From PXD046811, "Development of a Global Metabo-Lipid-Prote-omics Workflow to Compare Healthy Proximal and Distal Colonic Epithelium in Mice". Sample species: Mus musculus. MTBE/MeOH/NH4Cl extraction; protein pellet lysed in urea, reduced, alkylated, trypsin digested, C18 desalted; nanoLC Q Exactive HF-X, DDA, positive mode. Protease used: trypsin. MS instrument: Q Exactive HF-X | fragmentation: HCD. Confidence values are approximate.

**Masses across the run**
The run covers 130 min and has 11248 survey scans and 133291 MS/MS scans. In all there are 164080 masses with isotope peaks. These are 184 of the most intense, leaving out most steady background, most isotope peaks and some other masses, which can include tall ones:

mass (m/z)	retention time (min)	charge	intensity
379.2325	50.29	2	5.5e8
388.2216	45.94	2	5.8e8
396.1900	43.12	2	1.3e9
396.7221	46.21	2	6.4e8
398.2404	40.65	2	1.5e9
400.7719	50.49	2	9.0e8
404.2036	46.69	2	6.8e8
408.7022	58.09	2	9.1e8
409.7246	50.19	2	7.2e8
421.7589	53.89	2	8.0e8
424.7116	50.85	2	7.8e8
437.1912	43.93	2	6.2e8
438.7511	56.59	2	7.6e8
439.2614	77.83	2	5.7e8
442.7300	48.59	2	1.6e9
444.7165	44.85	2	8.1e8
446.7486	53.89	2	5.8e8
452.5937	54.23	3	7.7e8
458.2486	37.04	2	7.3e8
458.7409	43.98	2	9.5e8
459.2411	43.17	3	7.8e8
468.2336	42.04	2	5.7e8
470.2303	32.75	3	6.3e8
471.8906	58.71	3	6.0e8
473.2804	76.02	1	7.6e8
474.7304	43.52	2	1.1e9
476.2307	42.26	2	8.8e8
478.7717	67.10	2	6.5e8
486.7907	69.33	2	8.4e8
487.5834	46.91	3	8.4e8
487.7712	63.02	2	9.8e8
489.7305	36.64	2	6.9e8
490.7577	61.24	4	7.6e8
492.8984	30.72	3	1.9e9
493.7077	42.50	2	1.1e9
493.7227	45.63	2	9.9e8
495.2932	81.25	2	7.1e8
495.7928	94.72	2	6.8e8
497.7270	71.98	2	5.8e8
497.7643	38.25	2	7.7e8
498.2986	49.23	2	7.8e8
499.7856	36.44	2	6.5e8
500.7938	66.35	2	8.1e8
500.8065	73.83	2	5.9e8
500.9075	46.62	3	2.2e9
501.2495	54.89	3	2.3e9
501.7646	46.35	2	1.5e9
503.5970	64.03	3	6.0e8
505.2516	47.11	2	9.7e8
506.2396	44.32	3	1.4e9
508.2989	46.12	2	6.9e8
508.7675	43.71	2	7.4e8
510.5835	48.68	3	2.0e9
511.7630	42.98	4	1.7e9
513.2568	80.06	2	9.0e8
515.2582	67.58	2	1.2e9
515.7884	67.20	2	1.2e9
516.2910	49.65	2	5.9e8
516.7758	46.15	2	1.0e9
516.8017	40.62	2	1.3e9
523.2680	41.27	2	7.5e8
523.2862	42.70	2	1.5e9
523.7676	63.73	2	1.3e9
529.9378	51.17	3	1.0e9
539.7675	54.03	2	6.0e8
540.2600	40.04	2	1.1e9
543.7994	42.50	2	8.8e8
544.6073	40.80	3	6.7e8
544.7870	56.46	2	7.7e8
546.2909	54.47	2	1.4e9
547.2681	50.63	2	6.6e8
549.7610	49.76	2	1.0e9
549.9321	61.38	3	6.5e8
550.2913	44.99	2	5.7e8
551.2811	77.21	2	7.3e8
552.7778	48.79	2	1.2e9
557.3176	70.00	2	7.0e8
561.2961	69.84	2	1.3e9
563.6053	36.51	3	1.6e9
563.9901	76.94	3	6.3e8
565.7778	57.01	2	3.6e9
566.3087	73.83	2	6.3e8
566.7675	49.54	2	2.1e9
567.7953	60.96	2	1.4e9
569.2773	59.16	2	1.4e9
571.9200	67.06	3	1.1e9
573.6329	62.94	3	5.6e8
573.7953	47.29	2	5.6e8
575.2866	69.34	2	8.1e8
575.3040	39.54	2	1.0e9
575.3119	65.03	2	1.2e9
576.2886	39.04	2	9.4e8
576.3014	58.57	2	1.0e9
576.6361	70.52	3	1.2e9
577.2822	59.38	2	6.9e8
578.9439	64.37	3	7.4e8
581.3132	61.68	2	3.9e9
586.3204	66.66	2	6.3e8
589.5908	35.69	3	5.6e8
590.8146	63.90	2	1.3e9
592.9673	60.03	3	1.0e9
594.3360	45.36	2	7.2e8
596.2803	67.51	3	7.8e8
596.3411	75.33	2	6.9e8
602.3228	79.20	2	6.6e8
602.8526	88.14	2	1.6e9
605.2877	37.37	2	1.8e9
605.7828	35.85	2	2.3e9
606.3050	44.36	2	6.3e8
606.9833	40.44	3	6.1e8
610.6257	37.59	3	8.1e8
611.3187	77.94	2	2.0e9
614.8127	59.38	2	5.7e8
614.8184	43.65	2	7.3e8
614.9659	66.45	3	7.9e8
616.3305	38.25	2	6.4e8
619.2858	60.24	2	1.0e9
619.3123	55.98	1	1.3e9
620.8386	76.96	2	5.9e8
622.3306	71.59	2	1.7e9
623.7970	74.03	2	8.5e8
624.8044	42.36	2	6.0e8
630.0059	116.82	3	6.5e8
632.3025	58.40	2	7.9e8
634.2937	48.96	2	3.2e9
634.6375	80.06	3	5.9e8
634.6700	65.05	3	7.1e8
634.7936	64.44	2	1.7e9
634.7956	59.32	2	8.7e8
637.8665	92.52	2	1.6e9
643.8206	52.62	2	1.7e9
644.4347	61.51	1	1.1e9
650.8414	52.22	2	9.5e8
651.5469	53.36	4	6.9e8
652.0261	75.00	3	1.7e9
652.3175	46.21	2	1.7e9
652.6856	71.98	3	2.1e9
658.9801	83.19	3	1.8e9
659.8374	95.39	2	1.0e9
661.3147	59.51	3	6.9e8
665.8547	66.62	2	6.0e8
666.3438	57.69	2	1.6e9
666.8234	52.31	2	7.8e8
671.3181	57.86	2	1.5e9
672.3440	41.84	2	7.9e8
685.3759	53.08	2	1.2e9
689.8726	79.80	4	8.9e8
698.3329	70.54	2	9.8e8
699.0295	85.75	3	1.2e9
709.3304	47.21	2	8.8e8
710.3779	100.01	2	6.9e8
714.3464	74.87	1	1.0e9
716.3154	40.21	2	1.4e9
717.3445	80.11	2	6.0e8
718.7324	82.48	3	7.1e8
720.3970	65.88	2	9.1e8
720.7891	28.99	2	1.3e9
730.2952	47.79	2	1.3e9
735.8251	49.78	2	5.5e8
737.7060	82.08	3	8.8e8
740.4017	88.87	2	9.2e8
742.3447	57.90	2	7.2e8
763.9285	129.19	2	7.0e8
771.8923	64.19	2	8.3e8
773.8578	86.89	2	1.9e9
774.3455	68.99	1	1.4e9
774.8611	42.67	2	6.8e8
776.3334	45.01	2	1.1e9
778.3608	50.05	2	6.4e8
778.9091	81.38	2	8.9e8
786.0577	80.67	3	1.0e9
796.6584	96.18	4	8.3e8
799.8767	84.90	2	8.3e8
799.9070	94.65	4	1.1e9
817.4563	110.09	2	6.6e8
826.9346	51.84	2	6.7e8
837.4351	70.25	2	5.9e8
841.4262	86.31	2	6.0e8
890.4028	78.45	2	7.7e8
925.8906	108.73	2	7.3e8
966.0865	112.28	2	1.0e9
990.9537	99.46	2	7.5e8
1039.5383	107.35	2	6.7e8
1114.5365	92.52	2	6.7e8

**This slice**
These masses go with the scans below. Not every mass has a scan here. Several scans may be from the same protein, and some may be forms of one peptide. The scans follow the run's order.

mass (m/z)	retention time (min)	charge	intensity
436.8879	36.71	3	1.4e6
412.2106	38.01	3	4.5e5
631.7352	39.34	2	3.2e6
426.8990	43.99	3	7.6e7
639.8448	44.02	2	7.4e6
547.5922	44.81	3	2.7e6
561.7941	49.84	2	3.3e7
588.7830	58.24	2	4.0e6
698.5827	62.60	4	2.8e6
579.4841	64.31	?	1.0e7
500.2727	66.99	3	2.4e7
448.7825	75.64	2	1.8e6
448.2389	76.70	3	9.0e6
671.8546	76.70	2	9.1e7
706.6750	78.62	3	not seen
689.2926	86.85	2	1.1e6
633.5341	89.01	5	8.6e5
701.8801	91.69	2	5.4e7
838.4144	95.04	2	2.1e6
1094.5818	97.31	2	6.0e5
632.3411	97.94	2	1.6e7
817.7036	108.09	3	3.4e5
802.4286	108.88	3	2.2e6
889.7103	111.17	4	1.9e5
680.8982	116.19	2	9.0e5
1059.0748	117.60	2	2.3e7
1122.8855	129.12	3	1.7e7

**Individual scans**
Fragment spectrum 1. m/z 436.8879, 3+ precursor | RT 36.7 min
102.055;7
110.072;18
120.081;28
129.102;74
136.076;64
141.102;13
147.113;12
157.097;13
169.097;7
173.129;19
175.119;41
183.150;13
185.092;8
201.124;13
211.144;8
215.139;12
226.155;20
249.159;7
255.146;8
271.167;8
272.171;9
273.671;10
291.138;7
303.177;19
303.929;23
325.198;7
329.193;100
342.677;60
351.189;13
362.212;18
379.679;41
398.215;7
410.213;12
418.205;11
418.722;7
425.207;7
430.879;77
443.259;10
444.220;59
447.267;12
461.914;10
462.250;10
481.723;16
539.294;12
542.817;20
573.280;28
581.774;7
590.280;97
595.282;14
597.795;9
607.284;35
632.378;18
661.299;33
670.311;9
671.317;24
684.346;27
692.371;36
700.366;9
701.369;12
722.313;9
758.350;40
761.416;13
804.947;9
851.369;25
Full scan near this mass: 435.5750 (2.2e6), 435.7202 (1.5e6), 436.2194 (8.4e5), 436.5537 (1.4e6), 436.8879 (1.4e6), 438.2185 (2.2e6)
Candidates, best first: unknown

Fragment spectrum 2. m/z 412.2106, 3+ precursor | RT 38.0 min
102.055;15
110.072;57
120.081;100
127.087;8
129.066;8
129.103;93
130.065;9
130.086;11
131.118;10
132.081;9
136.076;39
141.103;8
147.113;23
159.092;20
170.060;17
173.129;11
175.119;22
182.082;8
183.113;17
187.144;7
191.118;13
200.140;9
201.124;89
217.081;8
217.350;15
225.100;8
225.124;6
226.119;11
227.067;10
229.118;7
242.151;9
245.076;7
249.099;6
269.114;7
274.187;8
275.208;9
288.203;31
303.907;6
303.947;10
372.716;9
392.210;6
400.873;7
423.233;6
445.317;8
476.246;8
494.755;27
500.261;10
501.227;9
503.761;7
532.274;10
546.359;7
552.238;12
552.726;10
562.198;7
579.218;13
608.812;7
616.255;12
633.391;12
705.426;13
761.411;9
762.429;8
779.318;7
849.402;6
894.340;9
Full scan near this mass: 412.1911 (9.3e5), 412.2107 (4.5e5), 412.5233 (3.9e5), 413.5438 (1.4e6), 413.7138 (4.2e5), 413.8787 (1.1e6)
Candidates, best first:
* DIEDESTGLKK [99%]
Matched peaks:
102.055 imm E
129.103 y1-H2O
130.086 y1-NH3
147.113 y1
201.124 a2
229.118 b2
275.208 y2
372.716 y7-H2O++
445.317 y4
494.755 y9-H2O++
503.761 y9++
546.359 y5
633.391 y6
762.429 y7

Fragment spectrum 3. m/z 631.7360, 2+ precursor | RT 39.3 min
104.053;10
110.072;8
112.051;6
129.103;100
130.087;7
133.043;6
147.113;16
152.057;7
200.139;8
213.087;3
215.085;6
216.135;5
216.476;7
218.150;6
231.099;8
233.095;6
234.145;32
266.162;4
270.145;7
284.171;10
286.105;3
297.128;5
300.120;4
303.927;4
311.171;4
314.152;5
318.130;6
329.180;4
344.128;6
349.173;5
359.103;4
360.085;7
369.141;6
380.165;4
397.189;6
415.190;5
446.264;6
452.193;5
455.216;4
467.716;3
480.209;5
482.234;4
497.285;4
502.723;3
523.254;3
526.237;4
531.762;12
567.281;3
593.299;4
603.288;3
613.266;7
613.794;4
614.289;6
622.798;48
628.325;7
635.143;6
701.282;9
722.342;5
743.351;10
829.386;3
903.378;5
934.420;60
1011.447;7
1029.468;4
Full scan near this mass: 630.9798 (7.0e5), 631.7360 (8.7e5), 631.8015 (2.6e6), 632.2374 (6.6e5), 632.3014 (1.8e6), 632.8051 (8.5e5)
Candidates, best first:
* C[Pyro-carbamidomethyl]DTC[Carbamidomethyl]DMNVHK [75%]
* another sequence or form [25%]
Matched peaks:
104.053 imm M
110.072 imm H
129.103 y1-H2O
130.087 y1-NH3
133.043 imm C(cam)
147.113 y1
266.162 y2-H2O
284.171 y2
360.085 b3
452.193 y7++
497.285 y4
502.723 y8++
628.325 y5
635.143 b5
743.351 y6
903.378 y7

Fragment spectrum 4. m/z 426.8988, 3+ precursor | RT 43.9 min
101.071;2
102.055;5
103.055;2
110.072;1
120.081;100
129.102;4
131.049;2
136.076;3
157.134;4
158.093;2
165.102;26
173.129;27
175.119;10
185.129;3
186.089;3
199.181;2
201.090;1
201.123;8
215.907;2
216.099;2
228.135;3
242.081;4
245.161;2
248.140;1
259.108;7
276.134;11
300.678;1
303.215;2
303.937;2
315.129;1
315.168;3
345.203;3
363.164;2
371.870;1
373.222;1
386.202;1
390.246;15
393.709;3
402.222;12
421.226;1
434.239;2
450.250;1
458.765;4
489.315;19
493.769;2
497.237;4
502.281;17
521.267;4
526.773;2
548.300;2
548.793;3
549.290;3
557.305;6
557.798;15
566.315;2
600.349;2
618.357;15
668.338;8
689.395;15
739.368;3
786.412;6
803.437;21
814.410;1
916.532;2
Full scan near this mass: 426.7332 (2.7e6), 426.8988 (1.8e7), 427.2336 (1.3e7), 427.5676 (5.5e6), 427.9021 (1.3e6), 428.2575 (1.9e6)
Candidates, best first:
* FQSLNAEVSKR [99%]
Matched peaks:
101.071 imm Q
102.055 imm E
120.081 imm F
158.093 y1-NH3
173.129 int SL-CO
175.119 y1
186.089 int NA
201.123 int SL
216.099 int QS
228.135 int LN
245.161 y4++
248.140 a2
259.108 b2-NH3
276.134 b2
300.678 y5-H2O++
303.215 y2
315.129 int NAE
315.168 int SLN
345.203 y6++
363.164 b3
373.222 y3-NH3
386.202 int SLNA
390.246 y3
393.709 y7-NH3++
402.222 y7++
421.226 parent-NH3+++
450.250 y8-NH3++
458.765 y8++
489.315 y4
493.769 y9-NH3++
502.281 y9++
557.305 y10-H2O++
557.798 y10-NH3++
566.315 y10++
600.349 y5-H2O
618.357 y5
689.395 y6
786.412 y7-NH3
803.437 y7

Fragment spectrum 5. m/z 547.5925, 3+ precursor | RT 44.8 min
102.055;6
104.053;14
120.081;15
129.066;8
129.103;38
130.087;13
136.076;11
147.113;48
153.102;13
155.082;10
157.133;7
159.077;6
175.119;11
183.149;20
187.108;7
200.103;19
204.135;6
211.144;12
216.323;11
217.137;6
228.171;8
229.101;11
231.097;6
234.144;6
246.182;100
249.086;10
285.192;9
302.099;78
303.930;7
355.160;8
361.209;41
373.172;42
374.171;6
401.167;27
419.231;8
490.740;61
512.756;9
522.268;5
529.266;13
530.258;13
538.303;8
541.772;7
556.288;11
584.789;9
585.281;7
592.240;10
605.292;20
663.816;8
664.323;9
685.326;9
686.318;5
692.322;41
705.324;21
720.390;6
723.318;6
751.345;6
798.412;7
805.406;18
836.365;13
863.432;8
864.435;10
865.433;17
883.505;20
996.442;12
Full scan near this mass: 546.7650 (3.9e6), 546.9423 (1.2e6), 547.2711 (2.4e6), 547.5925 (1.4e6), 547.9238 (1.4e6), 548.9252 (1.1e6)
Candidates, best first:
* SKDTC[Carbamidomethyl]IMISGESGAGK [99%]
Matched peaks:
102.055 imm E
104.053 imm M
129.103 y1-H2O
130.087 y1-NH3
147.113 y1
187.108 y2-NH3
204.135 y2
530.258 y6-H2O
592.240 b5
605.292 y7
692.322 y8
705.324 b6
805.406 y9
836.365 b7
Probably mixed in: AGAISASGPELEGAGHSK/3 at m/z 546.94, with b2 129.066, b3 200.103, y2 234.144, y6 556.288, y7 685.326, y8 798.412

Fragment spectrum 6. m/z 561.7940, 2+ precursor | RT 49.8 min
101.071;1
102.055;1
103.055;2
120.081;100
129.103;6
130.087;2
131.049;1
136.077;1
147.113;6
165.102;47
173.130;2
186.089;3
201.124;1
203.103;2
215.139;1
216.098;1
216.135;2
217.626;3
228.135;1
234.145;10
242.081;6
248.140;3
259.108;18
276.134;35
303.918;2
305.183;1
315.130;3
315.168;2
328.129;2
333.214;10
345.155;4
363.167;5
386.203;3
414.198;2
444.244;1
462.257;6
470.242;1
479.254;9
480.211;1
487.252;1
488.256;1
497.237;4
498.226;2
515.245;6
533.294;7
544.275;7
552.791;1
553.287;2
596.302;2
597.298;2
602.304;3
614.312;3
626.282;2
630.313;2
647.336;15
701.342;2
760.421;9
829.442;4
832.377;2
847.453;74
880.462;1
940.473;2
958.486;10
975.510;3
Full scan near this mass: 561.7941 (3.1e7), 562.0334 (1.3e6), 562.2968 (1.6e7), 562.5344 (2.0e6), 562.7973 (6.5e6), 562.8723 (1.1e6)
Against scan 4, this peptide measures about 156.10 Da lighter. Shared peaks include that scan's b2 and b3. Moved by the same mass: that scan's y2 to 147.113 (y1 here), y3 to 234.145 (y2 here), y4 to 333.214 (y3 here), y5 to 462.257 (y4 here), y6 to 533.294 (y5 here).
Candidates, best first:
* FQSLNAEVSK [99%]
Matched peaks:
101.071 imm Q
102.055 imm E
120.081 imm F
129.103 y1-H2O
130.087 y1-NH3
147.113 y1
173.130 int SL-CO
186.089 int NA
201.124 int SL
216.098 int QS
216.135 y2-H2O
228.135 int LN
234.145 y2
248.140 a2
259.108 b2-NH3
276.134 b2
315.130 int NAE
315.168 y6-H2O++
333.214 y3
345.155 b3-H2O
363.167 b3
386.203 int SLNA
414.198 int NAEV
444.244 y4-H2O
462.257 y4
479.254 y9-H2O++
488.256 y9++
533.294 y5
552.791 parent-H2O++
553.287 parent-H2O++ 13C
630.313 y6-NH3
647.336 y6
760.421 y7
829.442 y8-H2O
847.453 y8
958.486 y9-NH3
975.510 y9

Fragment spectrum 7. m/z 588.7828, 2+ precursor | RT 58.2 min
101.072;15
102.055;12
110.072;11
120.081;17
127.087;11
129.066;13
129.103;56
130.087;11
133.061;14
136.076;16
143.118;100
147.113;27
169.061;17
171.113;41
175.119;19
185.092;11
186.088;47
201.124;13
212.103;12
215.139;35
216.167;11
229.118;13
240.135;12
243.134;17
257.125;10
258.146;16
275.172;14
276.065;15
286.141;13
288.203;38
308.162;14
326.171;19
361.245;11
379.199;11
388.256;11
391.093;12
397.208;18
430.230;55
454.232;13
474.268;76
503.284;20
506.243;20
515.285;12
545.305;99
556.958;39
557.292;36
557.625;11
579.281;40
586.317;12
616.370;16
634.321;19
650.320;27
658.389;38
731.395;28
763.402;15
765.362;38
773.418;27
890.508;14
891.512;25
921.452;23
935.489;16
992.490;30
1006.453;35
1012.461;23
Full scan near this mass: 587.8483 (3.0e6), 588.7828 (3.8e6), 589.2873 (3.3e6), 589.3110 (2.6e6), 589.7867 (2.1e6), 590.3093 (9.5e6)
Candidates, best first:
* GLDC[Carbamidomethyl]DIDIQK [99%]
Matched peaks:
101.072 imm Q
129.103 y1-H2O
130.087 y1-NH3
143.118 a2
147.113 y1
171.113 b2
258.146 a3
275.172 y2
286.141 b3
388.256 y3
391.093 int DC[Carbamidomethyl]D
503.284 y4
616.370 y5
731.395 y6
1006.453 y8
Probably mixed in: EITALAPSTM[Oxidation]K/2 at m/z 589.31, with b2 243.134, y5 579.281, y6 650.320, y7 763.402, y9 935.489

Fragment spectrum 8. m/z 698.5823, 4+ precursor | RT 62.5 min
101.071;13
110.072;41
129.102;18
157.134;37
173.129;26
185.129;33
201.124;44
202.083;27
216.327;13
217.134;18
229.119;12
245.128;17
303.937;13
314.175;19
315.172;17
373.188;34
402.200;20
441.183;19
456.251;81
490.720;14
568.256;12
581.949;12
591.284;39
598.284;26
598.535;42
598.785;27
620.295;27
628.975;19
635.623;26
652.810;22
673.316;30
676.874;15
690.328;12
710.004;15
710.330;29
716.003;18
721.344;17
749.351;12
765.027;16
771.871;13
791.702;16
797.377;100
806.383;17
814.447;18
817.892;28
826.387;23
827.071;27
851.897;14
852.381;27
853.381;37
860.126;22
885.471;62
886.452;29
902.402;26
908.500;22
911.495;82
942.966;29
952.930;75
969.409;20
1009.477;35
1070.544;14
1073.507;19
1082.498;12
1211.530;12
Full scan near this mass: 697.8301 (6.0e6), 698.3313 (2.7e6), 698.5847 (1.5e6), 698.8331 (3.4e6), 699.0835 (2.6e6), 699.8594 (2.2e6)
Candidates, best first:
* ISNSPFQITTC[Carbamidomethyl]THSGASPRPPC[Carbamidomethyl]GYR [99%]
Matched peaks:
101.071 imm Q
110.072 imm H
173.129 a2
201.124 b2
373.188 int PFQ
402.200 b4
568.256 y15+++
635.623 y17+++
652.810 y12++
673.316 y18+++
716.003 y19+++
721.344 y13++
765.027 y20+++
771.871 y14++
797.377 y21+++
826.387 y22+++
851.897 b16++
902.402 y16++
952.930 y17++
1009.477 y18++
1073.507 y19++

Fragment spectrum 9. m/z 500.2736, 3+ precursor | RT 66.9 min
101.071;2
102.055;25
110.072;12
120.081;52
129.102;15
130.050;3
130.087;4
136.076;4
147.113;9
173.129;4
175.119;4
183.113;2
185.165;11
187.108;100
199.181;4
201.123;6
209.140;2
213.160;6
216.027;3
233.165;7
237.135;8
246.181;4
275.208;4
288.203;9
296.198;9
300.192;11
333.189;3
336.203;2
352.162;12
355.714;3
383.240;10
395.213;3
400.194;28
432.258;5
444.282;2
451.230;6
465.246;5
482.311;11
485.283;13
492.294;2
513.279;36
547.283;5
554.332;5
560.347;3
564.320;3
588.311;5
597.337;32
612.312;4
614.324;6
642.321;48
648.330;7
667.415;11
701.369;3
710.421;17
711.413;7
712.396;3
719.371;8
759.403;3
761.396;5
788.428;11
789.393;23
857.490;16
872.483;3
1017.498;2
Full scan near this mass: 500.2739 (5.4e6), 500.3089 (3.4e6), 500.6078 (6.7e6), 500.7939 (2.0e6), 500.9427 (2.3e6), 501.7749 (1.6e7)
Candidates, best first:
* RENLEFIDVHVK [99%]
Matched peaks:
102.055 imm E
110.072 imm H
120.081 imm F
129.102 y1-H2O
130.087 y1-NH3
147.113 y1
209.140 int VH-CO
237.135 int VH
246.181 y2
336.203 int VHV
352.162 int DVH
355.714 y6++
383.240 y3
400.194 b3
451.230 int DVHV
465.246 int IDVH
482.311 y4
485.283 a4
513.279 b4
597.337 y5
614.324 a5
642.321 b5
710.421 y6
761.396 a6
789.393 b6
857.490 y7
1017.498 b8

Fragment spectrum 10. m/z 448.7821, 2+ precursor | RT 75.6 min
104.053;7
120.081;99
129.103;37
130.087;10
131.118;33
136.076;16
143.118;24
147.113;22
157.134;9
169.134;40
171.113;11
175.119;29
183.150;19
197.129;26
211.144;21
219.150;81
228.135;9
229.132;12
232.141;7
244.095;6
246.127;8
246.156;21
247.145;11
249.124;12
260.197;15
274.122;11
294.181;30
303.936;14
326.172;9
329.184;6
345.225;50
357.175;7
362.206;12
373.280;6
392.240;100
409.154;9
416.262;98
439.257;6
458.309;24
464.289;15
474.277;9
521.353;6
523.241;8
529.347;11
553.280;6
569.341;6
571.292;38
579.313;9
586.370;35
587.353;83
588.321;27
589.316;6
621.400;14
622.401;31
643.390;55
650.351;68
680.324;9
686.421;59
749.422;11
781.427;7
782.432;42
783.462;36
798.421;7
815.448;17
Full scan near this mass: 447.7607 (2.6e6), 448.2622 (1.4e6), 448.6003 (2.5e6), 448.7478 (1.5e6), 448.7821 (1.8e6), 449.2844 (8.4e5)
Candidates, best first:
* LPVEILGR [99%]
Matched peaks:
175.119 y1
183.150 a2
211.144 b2
232.141 y2
294.181 y5++
326.172 int PVE
345.225 y3
392.240 y7++
439.257 b4
458.309 y4
569.341 y5-H2O
587.353 y5
686.421 y6
Probably mixed in: FVADGIFK/2 at m/z 448.75, with y1 147.113, b2 247.145, y4 464.289, y5 579.313, y6 650.351, y7 749.422

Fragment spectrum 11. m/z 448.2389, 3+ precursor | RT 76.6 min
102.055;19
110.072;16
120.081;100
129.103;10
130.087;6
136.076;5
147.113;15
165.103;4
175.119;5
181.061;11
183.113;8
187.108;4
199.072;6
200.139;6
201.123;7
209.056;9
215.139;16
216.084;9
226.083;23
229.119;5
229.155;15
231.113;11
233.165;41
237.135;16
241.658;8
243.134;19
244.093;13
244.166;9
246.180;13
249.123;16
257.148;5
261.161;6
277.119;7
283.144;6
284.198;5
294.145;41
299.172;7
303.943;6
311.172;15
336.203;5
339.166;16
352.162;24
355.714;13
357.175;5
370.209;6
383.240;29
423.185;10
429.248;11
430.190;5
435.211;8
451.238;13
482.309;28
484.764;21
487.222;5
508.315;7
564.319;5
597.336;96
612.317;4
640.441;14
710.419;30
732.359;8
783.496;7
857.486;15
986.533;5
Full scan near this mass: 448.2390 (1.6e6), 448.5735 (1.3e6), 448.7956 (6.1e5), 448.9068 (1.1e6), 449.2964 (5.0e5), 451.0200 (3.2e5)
Compared with scan 9, the neutral mass is about 156.10 Da lighter. The peaks in common include that scan's y1, y2, y3, y4, y5, y6, y6++ and y7. Shifted by that mass: scan 9's b3 to 244.093 (b2 here), b4 to 357.175 (b3 here).
Candidates, best first:
* ENLEFIDVHVK [99%]
Matched peaks:
102.055 a1
110.072 imm H
120.081 imm F
129.103 y1-H2O
130.087 y1-NH3
147.113 y1
201.123 int ID-CO
215.139 int LE-CO
226.083 b2-H2O
229.119 int ID
229.155 y2-NH3
233.165 int FI-CO
237.135 int VH
241.658 y4++
243.134 int LE
244.093 b2
246.180 y2
249.123 int EF-CO
261.161 int FI
277.119 int EF
299.172 y5++
336.203 int VHV
339.166 b3-H2O
352.162 int DVH
355.714 y6++
357.175 b3
383.240 y3
429.248 y7++
482.309 y4
484.764 y8-H2O++
597.336 y5
710.419 y6
857.486 y7
986.533 y8

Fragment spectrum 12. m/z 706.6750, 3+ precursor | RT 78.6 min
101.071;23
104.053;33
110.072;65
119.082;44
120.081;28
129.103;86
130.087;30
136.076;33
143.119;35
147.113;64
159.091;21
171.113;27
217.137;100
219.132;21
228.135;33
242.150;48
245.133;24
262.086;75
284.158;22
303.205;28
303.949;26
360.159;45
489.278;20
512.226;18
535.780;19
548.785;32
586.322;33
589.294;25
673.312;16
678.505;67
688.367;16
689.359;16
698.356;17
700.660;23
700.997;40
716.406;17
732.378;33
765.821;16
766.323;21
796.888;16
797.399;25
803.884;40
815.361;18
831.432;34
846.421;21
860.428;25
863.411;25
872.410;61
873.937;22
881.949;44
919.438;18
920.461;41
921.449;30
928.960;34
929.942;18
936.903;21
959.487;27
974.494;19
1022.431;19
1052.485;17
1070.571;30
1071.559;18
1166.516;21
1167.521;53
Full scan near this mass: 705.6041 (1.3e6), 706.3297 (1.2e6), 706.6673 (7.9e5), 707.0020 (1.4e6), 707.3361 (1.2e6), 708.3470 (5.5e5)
Candidates, best first:
* TC[Carbamidomethyl]IHTFFDHQDQVWGVK [90%]
Matched peaks:
101.071 imm Q
110.072 imm H
120.081 imm F
129.103 y1-H2O
130.087 y1-NH3
147.113 y1
159.091 imm W
262.086 b2
303.205 y3
489.278 y4
512.226 b4
548.785 y9++
700.660 parent-H2O+++
700.997 parent-NH3+++
716.406 y6
765.821 b12++
766.323 b12++ 13C
803.884 y13++
815.361 b13++
831.432 y7
863.411 y14-H2O++
872.410 y14++
928.960 y15++
936.903 b15++
959.487 y8
1022.431 b8

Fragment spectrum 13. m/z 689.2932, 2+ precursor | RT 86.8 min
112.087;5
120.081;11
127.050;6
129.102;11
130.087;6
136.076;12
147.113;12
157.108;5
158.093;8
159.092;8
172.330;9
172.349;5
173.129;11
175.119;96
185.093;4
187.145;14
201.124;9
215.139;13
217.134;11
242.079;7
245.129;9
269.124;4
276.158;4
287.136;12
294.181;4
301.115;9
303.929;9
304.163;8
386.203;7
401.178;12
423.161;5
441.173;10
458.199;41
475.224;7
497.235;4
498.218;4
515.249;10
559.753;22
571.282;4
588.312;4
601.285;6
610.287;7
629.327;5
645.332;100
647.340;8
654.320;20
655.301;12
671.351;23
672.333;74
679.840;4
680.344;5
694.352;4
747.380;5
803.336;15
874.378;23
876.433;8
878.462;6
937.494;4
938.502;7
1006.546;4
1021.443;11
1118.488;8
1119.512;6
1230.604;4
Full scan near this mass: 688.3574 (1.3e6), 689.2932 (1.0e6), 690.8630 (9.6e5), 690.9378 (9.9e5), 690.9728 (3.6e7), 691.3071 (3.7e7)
Candidates, best first:
* GSDPFASDC[Carbamidomethyl]FFK [99%]
Matched peaks:
120.081 imm F
127.050 b2-H2O
129.102 y1-H2O
130.087 y1-NH3
147.113 y1
242.079 b3-H2O
294.181 y2
559.753 y9++
601.285 y4
803.336 y6
874.378 y7
1021.443 y8
1118.488 y9

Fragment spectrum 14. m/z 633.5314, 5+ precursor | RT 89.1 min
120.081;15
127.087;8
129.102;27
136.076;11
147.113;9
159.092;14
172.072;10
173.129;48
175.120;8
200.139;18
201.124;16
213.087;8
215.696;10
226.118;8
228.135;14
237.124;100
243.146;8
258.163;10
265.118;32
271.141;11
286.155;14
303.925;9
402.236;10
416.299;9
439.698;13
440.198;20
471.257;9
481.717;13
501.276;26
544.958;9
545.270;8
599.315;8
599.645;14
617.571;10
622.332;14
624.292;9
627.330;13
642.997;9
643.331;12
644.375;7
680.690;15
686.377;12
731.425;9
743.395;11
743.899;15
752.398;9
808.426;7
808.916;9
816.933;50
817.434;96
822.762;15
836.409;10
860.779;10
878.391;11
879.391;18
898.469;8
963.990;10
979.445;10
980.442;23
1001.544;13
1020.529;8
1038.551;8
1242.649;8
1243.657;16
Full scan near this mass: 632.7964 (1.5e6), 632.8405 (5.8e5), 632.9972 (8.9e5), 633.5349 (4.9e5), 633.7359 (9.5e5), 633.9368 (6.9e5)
Candidates, best first:
* SLGNVINPDTIISGGKDHSKEPPYGADILR [90%]
Matched peaks:
136.076 imm Y
173.129 a2
175.120 y1
201.124 b2
243.146 int GGK
271.141 int GNV
471.257 b5
501.276 y9++
642.997 y18+++
643.331 y18+++ 13C
644.375 y6
680.690 y19+++
822.762 y23+++
860.779 y24+++
898.469 y25+++
963.990 y18++
1001.544 y9
1020.529 y19++

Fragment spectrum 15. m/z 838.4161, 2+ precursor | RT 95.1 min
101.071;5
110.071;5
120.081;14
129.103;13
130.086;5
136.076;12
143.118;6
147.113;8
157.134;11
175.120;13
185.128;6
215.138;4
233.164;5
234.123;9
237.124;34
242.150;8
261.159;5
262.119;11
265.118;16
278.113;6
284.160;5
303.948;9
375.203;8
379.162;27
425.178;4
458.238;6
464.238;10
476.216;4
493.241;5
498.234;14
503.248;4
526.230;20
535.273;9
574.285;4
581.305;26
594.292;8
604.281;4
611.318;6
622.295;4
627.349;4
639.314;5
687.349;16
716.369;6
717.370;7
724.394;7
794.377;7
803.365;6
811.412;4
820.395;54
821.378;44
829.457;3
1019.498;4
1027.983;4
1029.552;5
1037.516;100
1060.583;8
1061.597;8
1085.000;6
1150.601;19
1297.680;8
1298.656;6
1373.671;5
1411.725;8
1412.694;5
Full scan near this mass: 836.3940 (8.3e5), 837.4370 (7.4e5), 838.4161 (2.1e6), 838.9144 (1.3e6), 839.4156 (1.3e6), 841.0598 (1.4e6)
Candidates, best first:
* TYNFLPEYLASTQ[Deamidated]K [95%]
Matched peaks:
120.081 imm F
129.103 y1-H2O
130.086 y1-NH3
136.076 imm Y
147.113 y1
157.134 int LA-CO
185.128 int LA
233.164 int FL-CO
234.123 int NF-CO
237.124 a2
261.159 int FL
262.119 int NF
265.118 b2
278.113 int YN
375.203 int NFL
379.162 b3
464.238 y4
498.234 a4
503.248 int LPEY
526.230 b4
535.273 y5
574.285 int PEYLA
611.318 a5
639.314 b5
1019.498 y9-H2O
1037.516 y9
1150.601 y10
1297.680 y11
1411.725 y12

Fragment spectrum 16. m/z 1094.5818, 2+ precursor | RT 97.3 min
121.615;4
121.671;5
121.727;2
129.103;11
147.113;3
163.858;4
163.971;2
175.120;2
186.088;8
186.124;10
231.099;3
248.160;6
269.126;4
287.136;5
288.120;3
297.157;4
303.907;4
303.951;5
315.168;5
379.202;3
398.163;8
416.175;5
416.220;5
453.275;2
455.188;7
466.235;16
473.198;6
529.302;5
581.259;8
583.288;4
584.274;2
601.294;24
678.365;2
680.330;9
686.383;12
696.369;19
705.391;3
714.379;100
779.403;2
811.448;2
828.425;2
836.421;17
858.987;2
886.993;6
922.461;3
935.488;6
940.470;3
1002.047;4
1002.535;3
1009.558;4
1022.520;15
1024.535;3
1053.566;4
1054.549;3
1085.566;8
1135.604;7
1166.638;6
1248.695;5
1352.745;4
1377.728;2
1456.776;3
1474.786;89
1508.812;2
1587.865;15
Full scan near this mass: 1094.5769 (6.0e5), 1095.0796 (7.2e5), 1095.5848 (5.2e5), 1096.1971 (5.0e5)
Candidates, best first:
* GQTEGKIPELLSVGVVDSMTK [99%]
Matched peaks:
129.103 y1-H2O
147.113 y1
186.088 b2
186.124 int GK
231.099 int TE
248.160 y2
269.126 b3-H2O
287.136 b3
288.120 int TEG
297.157 int EGK-H2O
315.168 int EGK
379.202 y3
398.163 b4-H2O
416.175 b4
455.188 b5-H2O
466.235 y4
473.198 b5
581.259 y5
583.288 b6-H2O
584.274 b6-NH3
601.294 b6
680.330 y6
686.383 a7
696.369 b7-H2O
705.391 b14++
714.379 b7
779.403 y7
836.421 y8
886.993 y17++
922.461 b9-H2O
935.488 y9
940.470 b9
1002.047 y19++
1022.520 y10
1053.566 b10
1085.566 parent-H2O++
1135.604 y11
1166.638 b11
1248.695 y12
1352.745 b13
1377.728 y13
1456.776 y14-H2O
1474.786 y14
1508.812 b15
1587.865 y15

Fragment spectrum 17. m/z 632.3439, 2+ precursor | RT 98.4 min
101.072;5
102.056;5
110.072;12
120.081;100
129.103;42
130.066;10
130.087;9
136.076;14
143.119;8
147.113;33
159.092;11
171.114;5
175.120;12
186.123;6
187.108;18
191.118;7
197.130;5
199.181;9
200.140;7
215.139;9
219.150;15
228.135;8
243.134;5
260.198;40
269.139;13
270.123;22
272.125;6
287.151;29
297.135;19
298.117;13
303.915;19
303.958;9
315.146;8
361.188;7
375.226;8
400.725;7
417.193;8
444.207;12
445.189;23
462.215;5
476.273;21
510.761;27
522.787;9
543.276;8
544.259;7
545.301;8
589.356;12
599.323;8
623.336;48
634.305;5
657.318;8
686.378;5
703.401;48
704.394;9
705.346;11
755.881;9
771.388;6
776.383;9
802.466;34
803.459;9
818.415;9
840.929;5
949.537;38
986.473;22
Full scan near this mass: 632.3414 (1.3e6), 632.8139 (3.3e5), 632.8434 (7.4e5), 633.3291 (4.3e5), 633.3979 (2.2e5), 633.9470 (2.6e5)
Candidates, best first:
* QWFVNITDIK [99%]
Matched peaks:
101.072 a1
120.081 imm F
129.103 y1-H2O
130.087 y1-NH3
147.113 y1
159.092 imm W
197.130 int IT-H2O
200.140 int NI-CO
215.139 int IT
228.135 int NI
260.198 y2
287.151 a2
297.135 b2-H2O
298.117 b2-NH3
315.146 b2
361.188 int FVN
375.226 y3
444.207 b3-H2O
445.189 b3-NH3
462.215 b3
476.273 y4
543.276 b4-H2O
544.259 b4-NH3
589.356 y5
623.336 parent-H2O++
657.318 b5-H2O
686.378 y6-NH3
703.401 y6
771.388 b6-NH3
802.466 y7
949.537 y8
986.473 b8-H2O

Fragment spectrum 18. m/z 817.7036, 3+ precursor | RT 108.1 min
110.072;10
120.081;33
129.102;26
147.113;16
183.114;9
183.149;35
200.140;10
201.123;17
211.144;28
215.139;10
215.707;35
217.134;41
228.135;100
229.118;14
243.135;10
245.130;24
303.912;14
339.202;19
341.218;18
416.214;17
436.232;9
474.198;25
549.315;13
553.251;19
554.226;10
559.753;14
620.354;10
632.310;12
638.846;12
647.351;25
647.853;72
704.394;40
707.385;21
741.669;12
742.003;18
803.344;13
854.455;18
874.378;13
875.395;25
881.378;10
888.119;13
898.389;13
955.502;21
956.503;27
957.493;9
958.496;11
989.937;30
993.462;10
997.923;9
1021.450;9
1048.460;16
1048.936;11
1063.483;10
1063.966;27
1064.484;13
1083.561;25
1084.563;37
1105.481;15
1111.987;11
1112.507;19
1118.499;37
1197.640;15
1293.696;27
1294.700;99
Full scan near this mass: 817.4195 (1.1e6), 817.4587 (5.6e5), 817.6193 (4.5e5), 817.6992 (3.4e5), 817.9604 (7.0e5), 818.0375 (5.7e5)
Against scan 13, the neutral mass is about 1073.52 Da heavier. Shared peaks include that scan's y1, y6, y7, y8, y9 and y9++.
Candidates, best first:
* IDPFGGDPFKGSDPFASDC[Carbamidomethyl]FFK [90%]
Matched peaks:
120.081 imm F
129.102 y1-H2O
147.113 y1
201.123 a2
229.118 b2
559.753 y9++
741.669 y20+++
742.003 y20+++ 13C
803.344 y6
874.378 y7
875.395 y15++
989.937 y18++
1021.450 y8
1063.483 y19++
1111.987 y20++
1118.499 y9
Probably mixed in: INLPIQTFSALNFR/2 at m/z 817.46, with b2 228.135, b3 341.218, y3 436.232, y4 549.315, y5 620.354, y6 707.385, y7 854.455, y8 955.502, y9 1083.561, y11 1293.696

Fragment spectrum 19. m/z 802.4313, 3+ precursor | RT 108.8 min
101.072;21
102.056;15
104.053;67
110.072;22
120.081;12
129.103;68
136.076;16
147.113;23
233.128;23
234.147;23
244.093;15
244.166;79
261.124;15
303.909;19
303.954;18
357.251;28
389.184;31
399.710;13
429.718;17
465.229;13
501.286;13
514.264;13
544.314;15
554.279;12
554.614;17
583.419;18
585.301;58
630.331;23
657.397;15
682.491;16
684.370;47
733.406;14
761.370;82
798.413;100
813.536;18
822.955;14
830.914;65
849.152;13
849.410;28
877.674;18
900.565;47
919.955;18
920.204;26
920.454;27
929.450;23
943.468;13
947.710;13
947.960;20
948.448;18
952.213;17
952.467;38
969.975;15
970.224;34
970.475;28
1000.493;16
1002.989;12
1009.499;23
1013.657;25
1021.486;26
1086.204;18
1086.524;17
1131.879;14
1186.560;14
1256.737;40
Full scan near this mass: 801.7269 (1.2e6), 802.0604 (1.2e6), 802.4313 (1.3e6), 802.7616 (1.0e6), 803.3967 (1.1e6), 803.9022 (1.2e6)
Candidates, best first:
* C[Carbamidomethyl]KVLEMPYQGGELSMVILLPK [99%]
Matched peaks:
101.072 imm Q
102.056 imm E
104.053 imm M
129.103 y1-H2O
136.076 imm Y
147.113 y1
244.093 int GGE
244.166 y2
357.251 y3
389.184 int PYQ
429.718 b7++
501.286 b4
583.419 y5
630.331 b5
682.491 y6
761.370 b6
813.536 y7
822.955 y15++
900.565 y8
1013.657 y9
1021.486 b8
1256.737 y12

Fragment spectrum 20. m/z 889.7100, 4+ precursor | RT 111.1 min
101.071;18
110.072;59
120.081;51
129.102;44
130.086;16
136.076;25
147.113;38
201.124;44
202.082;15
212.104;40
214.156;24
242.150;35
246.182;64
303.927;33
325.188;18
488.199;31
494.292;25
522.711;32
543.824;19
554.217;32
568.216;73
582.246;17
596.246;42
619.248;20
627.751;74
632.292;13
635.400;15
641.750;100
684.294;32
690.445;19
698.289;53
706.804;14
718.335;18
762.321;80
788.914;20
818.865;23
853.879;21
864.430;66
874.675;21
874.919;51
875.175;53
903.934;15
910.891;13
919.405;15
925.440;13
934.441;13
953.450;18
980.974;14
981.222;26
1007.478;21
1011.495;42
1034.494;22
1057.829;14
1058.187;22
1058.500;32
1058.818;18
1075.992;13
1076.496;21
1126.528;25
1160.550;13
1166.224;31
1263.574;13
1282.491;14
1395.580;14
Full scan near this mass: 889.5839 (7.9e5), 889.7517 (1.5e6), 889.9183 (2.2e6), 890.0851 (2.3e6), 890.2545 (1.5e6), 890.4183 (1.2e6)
Candidates, best first:
* RLHLGIPEAVFVEDVDSFMKQPGNETADTVLK [60%]
* another sequence or form [40%]
Matched peaks:
101.071 imm Q
110.072 imm H
120.081 imm F
129.102 y1-H2O
130.086 y1-NH3
147.113 y1
494.292 b9++
543.824 b10++
690.445 b6
874.919 y16-NH3++

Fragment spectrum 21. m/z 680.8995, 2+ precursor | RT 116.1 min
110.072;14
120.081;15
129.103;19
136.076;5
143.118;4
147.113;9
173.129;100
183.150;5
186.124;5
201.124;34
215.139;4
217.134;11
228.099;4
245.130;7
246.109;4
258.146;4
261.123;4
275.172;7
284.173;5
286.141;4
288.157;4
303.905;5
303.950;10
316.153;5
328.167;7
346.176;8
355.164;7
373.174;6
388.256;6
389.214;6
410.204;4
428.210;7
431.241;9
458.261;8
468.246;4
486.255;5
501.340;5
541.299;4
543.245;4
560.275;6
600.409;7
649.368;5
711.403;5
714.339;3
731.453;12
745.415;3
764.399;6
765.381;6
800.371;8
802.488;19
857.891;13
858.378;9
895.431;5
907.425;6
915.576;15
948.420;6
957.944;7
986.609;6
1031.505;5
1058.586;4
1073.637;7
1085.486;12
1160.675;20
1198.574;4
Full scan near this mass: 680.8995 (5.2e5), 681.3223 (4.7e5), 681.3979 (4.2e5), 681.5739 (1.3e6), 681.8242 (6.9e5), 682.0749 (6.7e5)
Candidates, best first:
* SISSALAMVILGAK [98%]
Matched peaks:
129.103 y1-H2O
147.113 y1
173.129 a2
201.124 b2
228.099 int SSA-H2O
246.109 int SSA
258.146 y3-NH3
275.172 y3
288.157 b3
388.256 y4
501.340 y5
541.299 b6-H2O
600.409 y6
731.453 y7
802.488 y8
915.576 y9
986.609 y10
1073.637 y11
1160.675 y12

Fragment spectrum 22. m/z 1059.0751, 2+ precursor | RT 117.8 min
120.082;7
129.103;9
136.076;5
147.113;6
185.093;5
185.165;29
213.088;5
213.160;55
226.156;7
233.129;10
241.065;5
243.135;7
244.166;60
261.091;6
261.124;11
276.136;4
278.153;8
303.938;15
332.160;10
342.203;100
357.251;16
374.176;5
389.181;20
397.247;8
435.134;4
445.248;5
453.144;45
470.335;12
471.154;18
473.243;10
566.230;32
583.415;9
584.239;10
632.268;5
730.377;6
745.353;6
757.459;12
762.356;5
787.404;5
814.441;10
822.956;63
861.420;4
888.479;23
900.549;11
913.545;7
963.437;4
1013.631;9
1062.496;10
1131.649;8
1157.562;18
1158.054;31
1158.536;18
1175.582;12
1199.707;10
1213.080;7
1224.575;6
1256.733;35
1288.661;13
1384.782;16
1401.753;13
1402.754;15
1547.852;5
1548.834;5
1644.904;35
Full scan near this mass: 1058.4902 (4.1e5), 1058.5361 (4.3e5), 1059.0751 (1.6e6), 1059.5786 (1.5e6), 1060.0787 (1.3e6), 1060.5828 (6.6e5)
Relative to scan 19, this peptide measures about 288.14 Da lighter. The peaks in common include that scan's y1, y2, y3, y5, y12 and y15++. Shifted by that mass: that scan's b5 to 342.203 (b3 here), b6 to 473.243 (b4 here).
Candidates, best first:
* VLEMPYQGGELSMVILLPK [99%]
Matched peaks:
129.103 y1-H2O
136.076 imm Y
147.113 y1
185.165 a2
213.160 b2
226.156 y2-H2O
233.129 int PY-CO
243.135 int LE
244.166 y2
261.091 int EM
261.124 int PY
342.203 b3
357.251 y3
374.176 int LEM
389.181 int PYQ
445.248 a4
470.335 y4
473.243 b4
583.415 y5
632.268 int PYQGGE
814.441 y15-NH3++
822.956 y15++
861.420 b7
888.479 y16++
1199.707 y11
1256.733 y12
1384.782 y13
1547.852 y14
1644.904 y15

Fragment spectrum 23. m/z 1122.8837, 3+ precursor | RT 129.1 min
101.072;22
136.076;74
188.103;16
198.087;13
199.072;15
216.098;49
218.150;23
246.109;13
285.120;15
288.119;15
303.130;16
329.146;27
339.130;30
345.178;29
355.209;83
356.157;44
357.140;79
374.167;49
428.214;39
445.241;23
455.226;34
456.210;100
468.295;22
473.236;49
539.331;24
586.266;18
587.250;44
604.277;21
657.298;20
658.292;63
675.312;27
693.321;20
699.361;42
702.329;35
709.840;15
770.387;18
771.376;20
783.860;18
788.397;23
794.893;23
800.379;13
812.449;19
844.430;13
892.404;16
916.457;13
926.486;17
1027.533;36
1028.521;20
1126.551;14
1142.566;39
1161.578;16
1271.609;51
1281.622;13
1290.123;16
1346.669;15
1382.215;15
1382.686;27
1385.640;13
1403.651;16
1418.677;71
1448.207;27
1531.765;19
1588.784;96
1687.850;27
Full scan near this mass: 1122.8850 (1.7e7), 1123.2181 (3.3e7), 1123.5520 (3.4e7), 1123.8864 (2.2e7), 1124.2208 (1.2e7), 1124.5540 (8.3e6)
Candidates, best first:
* QSSAVMALQEASEAYLVGLFEDTNLC[Carbamidomethyl]AIHAK [99%]
Matched peaks:
101.072 a1
136.076 imm Y
188.103 a2
198.087 b2-H2O
199.072 b2-NH3
216.098 b2
218.150 y2
246.109 int SSA
285.120 b3-H2O
288.119 int EAS
303.130 b3
329.146 int QEA
345.178 int SSAV
355.209 y3
356.157 b4-H2O
357.140 b4-NH3
374.167 b4
445.241 a5
455.226 b5-H2O
456.210 b5-NH3
468.295 y4
473.236 b5
539.331 y5
586.266 b6-H2O
587.250 b6-NH3
604.277 b6
657.298 b7-H2O
658.292 b7-NH3
675.312 b7
699.361 y6
709.840 y12++
770.387 b8-H2O
771.376 b8-NH3
788.397 b8
794.893 y14++
812.449 y7
844.430 y15++
916.457 b9
926.486 y8
1027.533 y9
1142.566 y10
1161.578 y21++
1271.609 y11
1281.622 y23-NH3++
1290.123 y23++
1346.669 y24++
1385.640 b14-H2O
1403.651 b14
1418.677 y12
1531.765 y13
1588.784 y14
1687.850 y15

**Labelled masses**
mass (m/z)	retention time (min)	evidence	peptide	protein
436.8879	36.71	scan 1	not assigned	-
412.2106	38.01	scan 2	DIEDESTGLKK	Serpinb1a (or a close relative)
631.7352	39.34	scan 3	C[Pyro-carbamidomethyl]DTC[Carbamidomethyl]DMNVHK (uncertain)	Prkca, if the peptide is right
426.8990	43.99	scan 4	FQSLNAEVSKR	Serpinb1a
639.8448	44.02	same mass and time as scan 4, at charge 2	FQSLNAEVSKR	Serpinb1a
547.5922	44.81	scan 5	SKDTC[Carbamidomethyl]IMISGESGAGK	Myo1d
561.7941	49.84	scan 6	FQSLNAEVSK	Serpinb1a
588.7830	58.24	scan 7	GLDC[Carbamidomethyl]DIDIQK	Ptpn6
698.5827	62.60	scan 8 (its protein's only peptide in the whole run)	ISNSPFQITTC[Carbamidomethyl]THSGASPRPPC[Carbamidomethyl]GYR	Ang4 (rests on one peptide)
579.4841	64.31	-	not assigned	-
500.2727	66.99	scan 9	RENLEFIDVHVK	Serpinb1a
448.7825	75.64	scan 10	LPVEILGR	Eps15
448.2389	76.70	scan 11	ENLEFIDVHVK	Serpinb1a
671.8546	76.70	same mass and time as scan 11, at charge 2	ENLEFIDVHVK	Serpinb1a
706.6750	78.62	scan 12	TC[Carbamidomethyl]IHTFFDHQDQVWGVK	Skic8
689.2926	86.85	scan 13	GSDPFASDC[Carbamidomethyl]FFK	Eps15
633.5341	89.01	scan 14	SLGNVINPDTIISGGKDHSKEPPYGADILR	Iars2
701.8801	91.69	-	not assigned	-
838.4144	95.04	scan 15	TYNFLPEYLASTQ[Deamidated]K	Serpinb1a
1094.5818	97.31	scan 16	GQTEGKIPELLSVGVVDSMTK	Serpinb1a
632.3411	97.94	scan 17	QWFVNITDIK	Iars2
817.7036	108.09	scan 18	IDPFGGDPFKGSDPFASDC[Carbamidomethyl]FFK	Eps15
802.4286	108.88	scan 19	C[Carbamidomethyl]KVLEMPYQGGELSMVILLPK	Serpinb1a
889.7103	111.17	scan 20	RLHLGIPEAVFVEDVDSFMKQPGNETADTVLK (uncertain)	Vbp1, if the peptide is right
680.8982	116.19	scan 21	SISSALAMVILGAK	Serpinb1a
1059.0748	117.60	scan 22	VLEMPYQGGELSMVILLPK	Serpinb1a
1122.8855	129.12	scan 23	QSSAVMALQEASEAYLVGLFEDTNLC[Carbamidomethyl]AIHAK	H3c2

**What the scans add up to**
- Scans 2, 4, 6, 9, 11, 15, 16, 19, 21 and 22: 10 peptides of Leukocyte elastase inhibitor A (Serpinb1a, Q9D154). These scans cover residues 34-47, 70-80, 97-110, 138-158, 214-245 and 261-272 of its 379 residues. 1 of the peptides could also come from a close relative.
- Scans 10, 13 and 18: 3 peptides of Epidermal growth factor receptor substrate 15 (Eps15, P42567). These scans cover residues 160-167 and 639-660 of its 897 residues.
- Scans 14 and 17: 2 peptides of Isoleucine--tRNA ligase, mitochondrial (Iars2, Q8BIJ6). These scans cover residues 480-489 and 668-697 of its 1012 residues.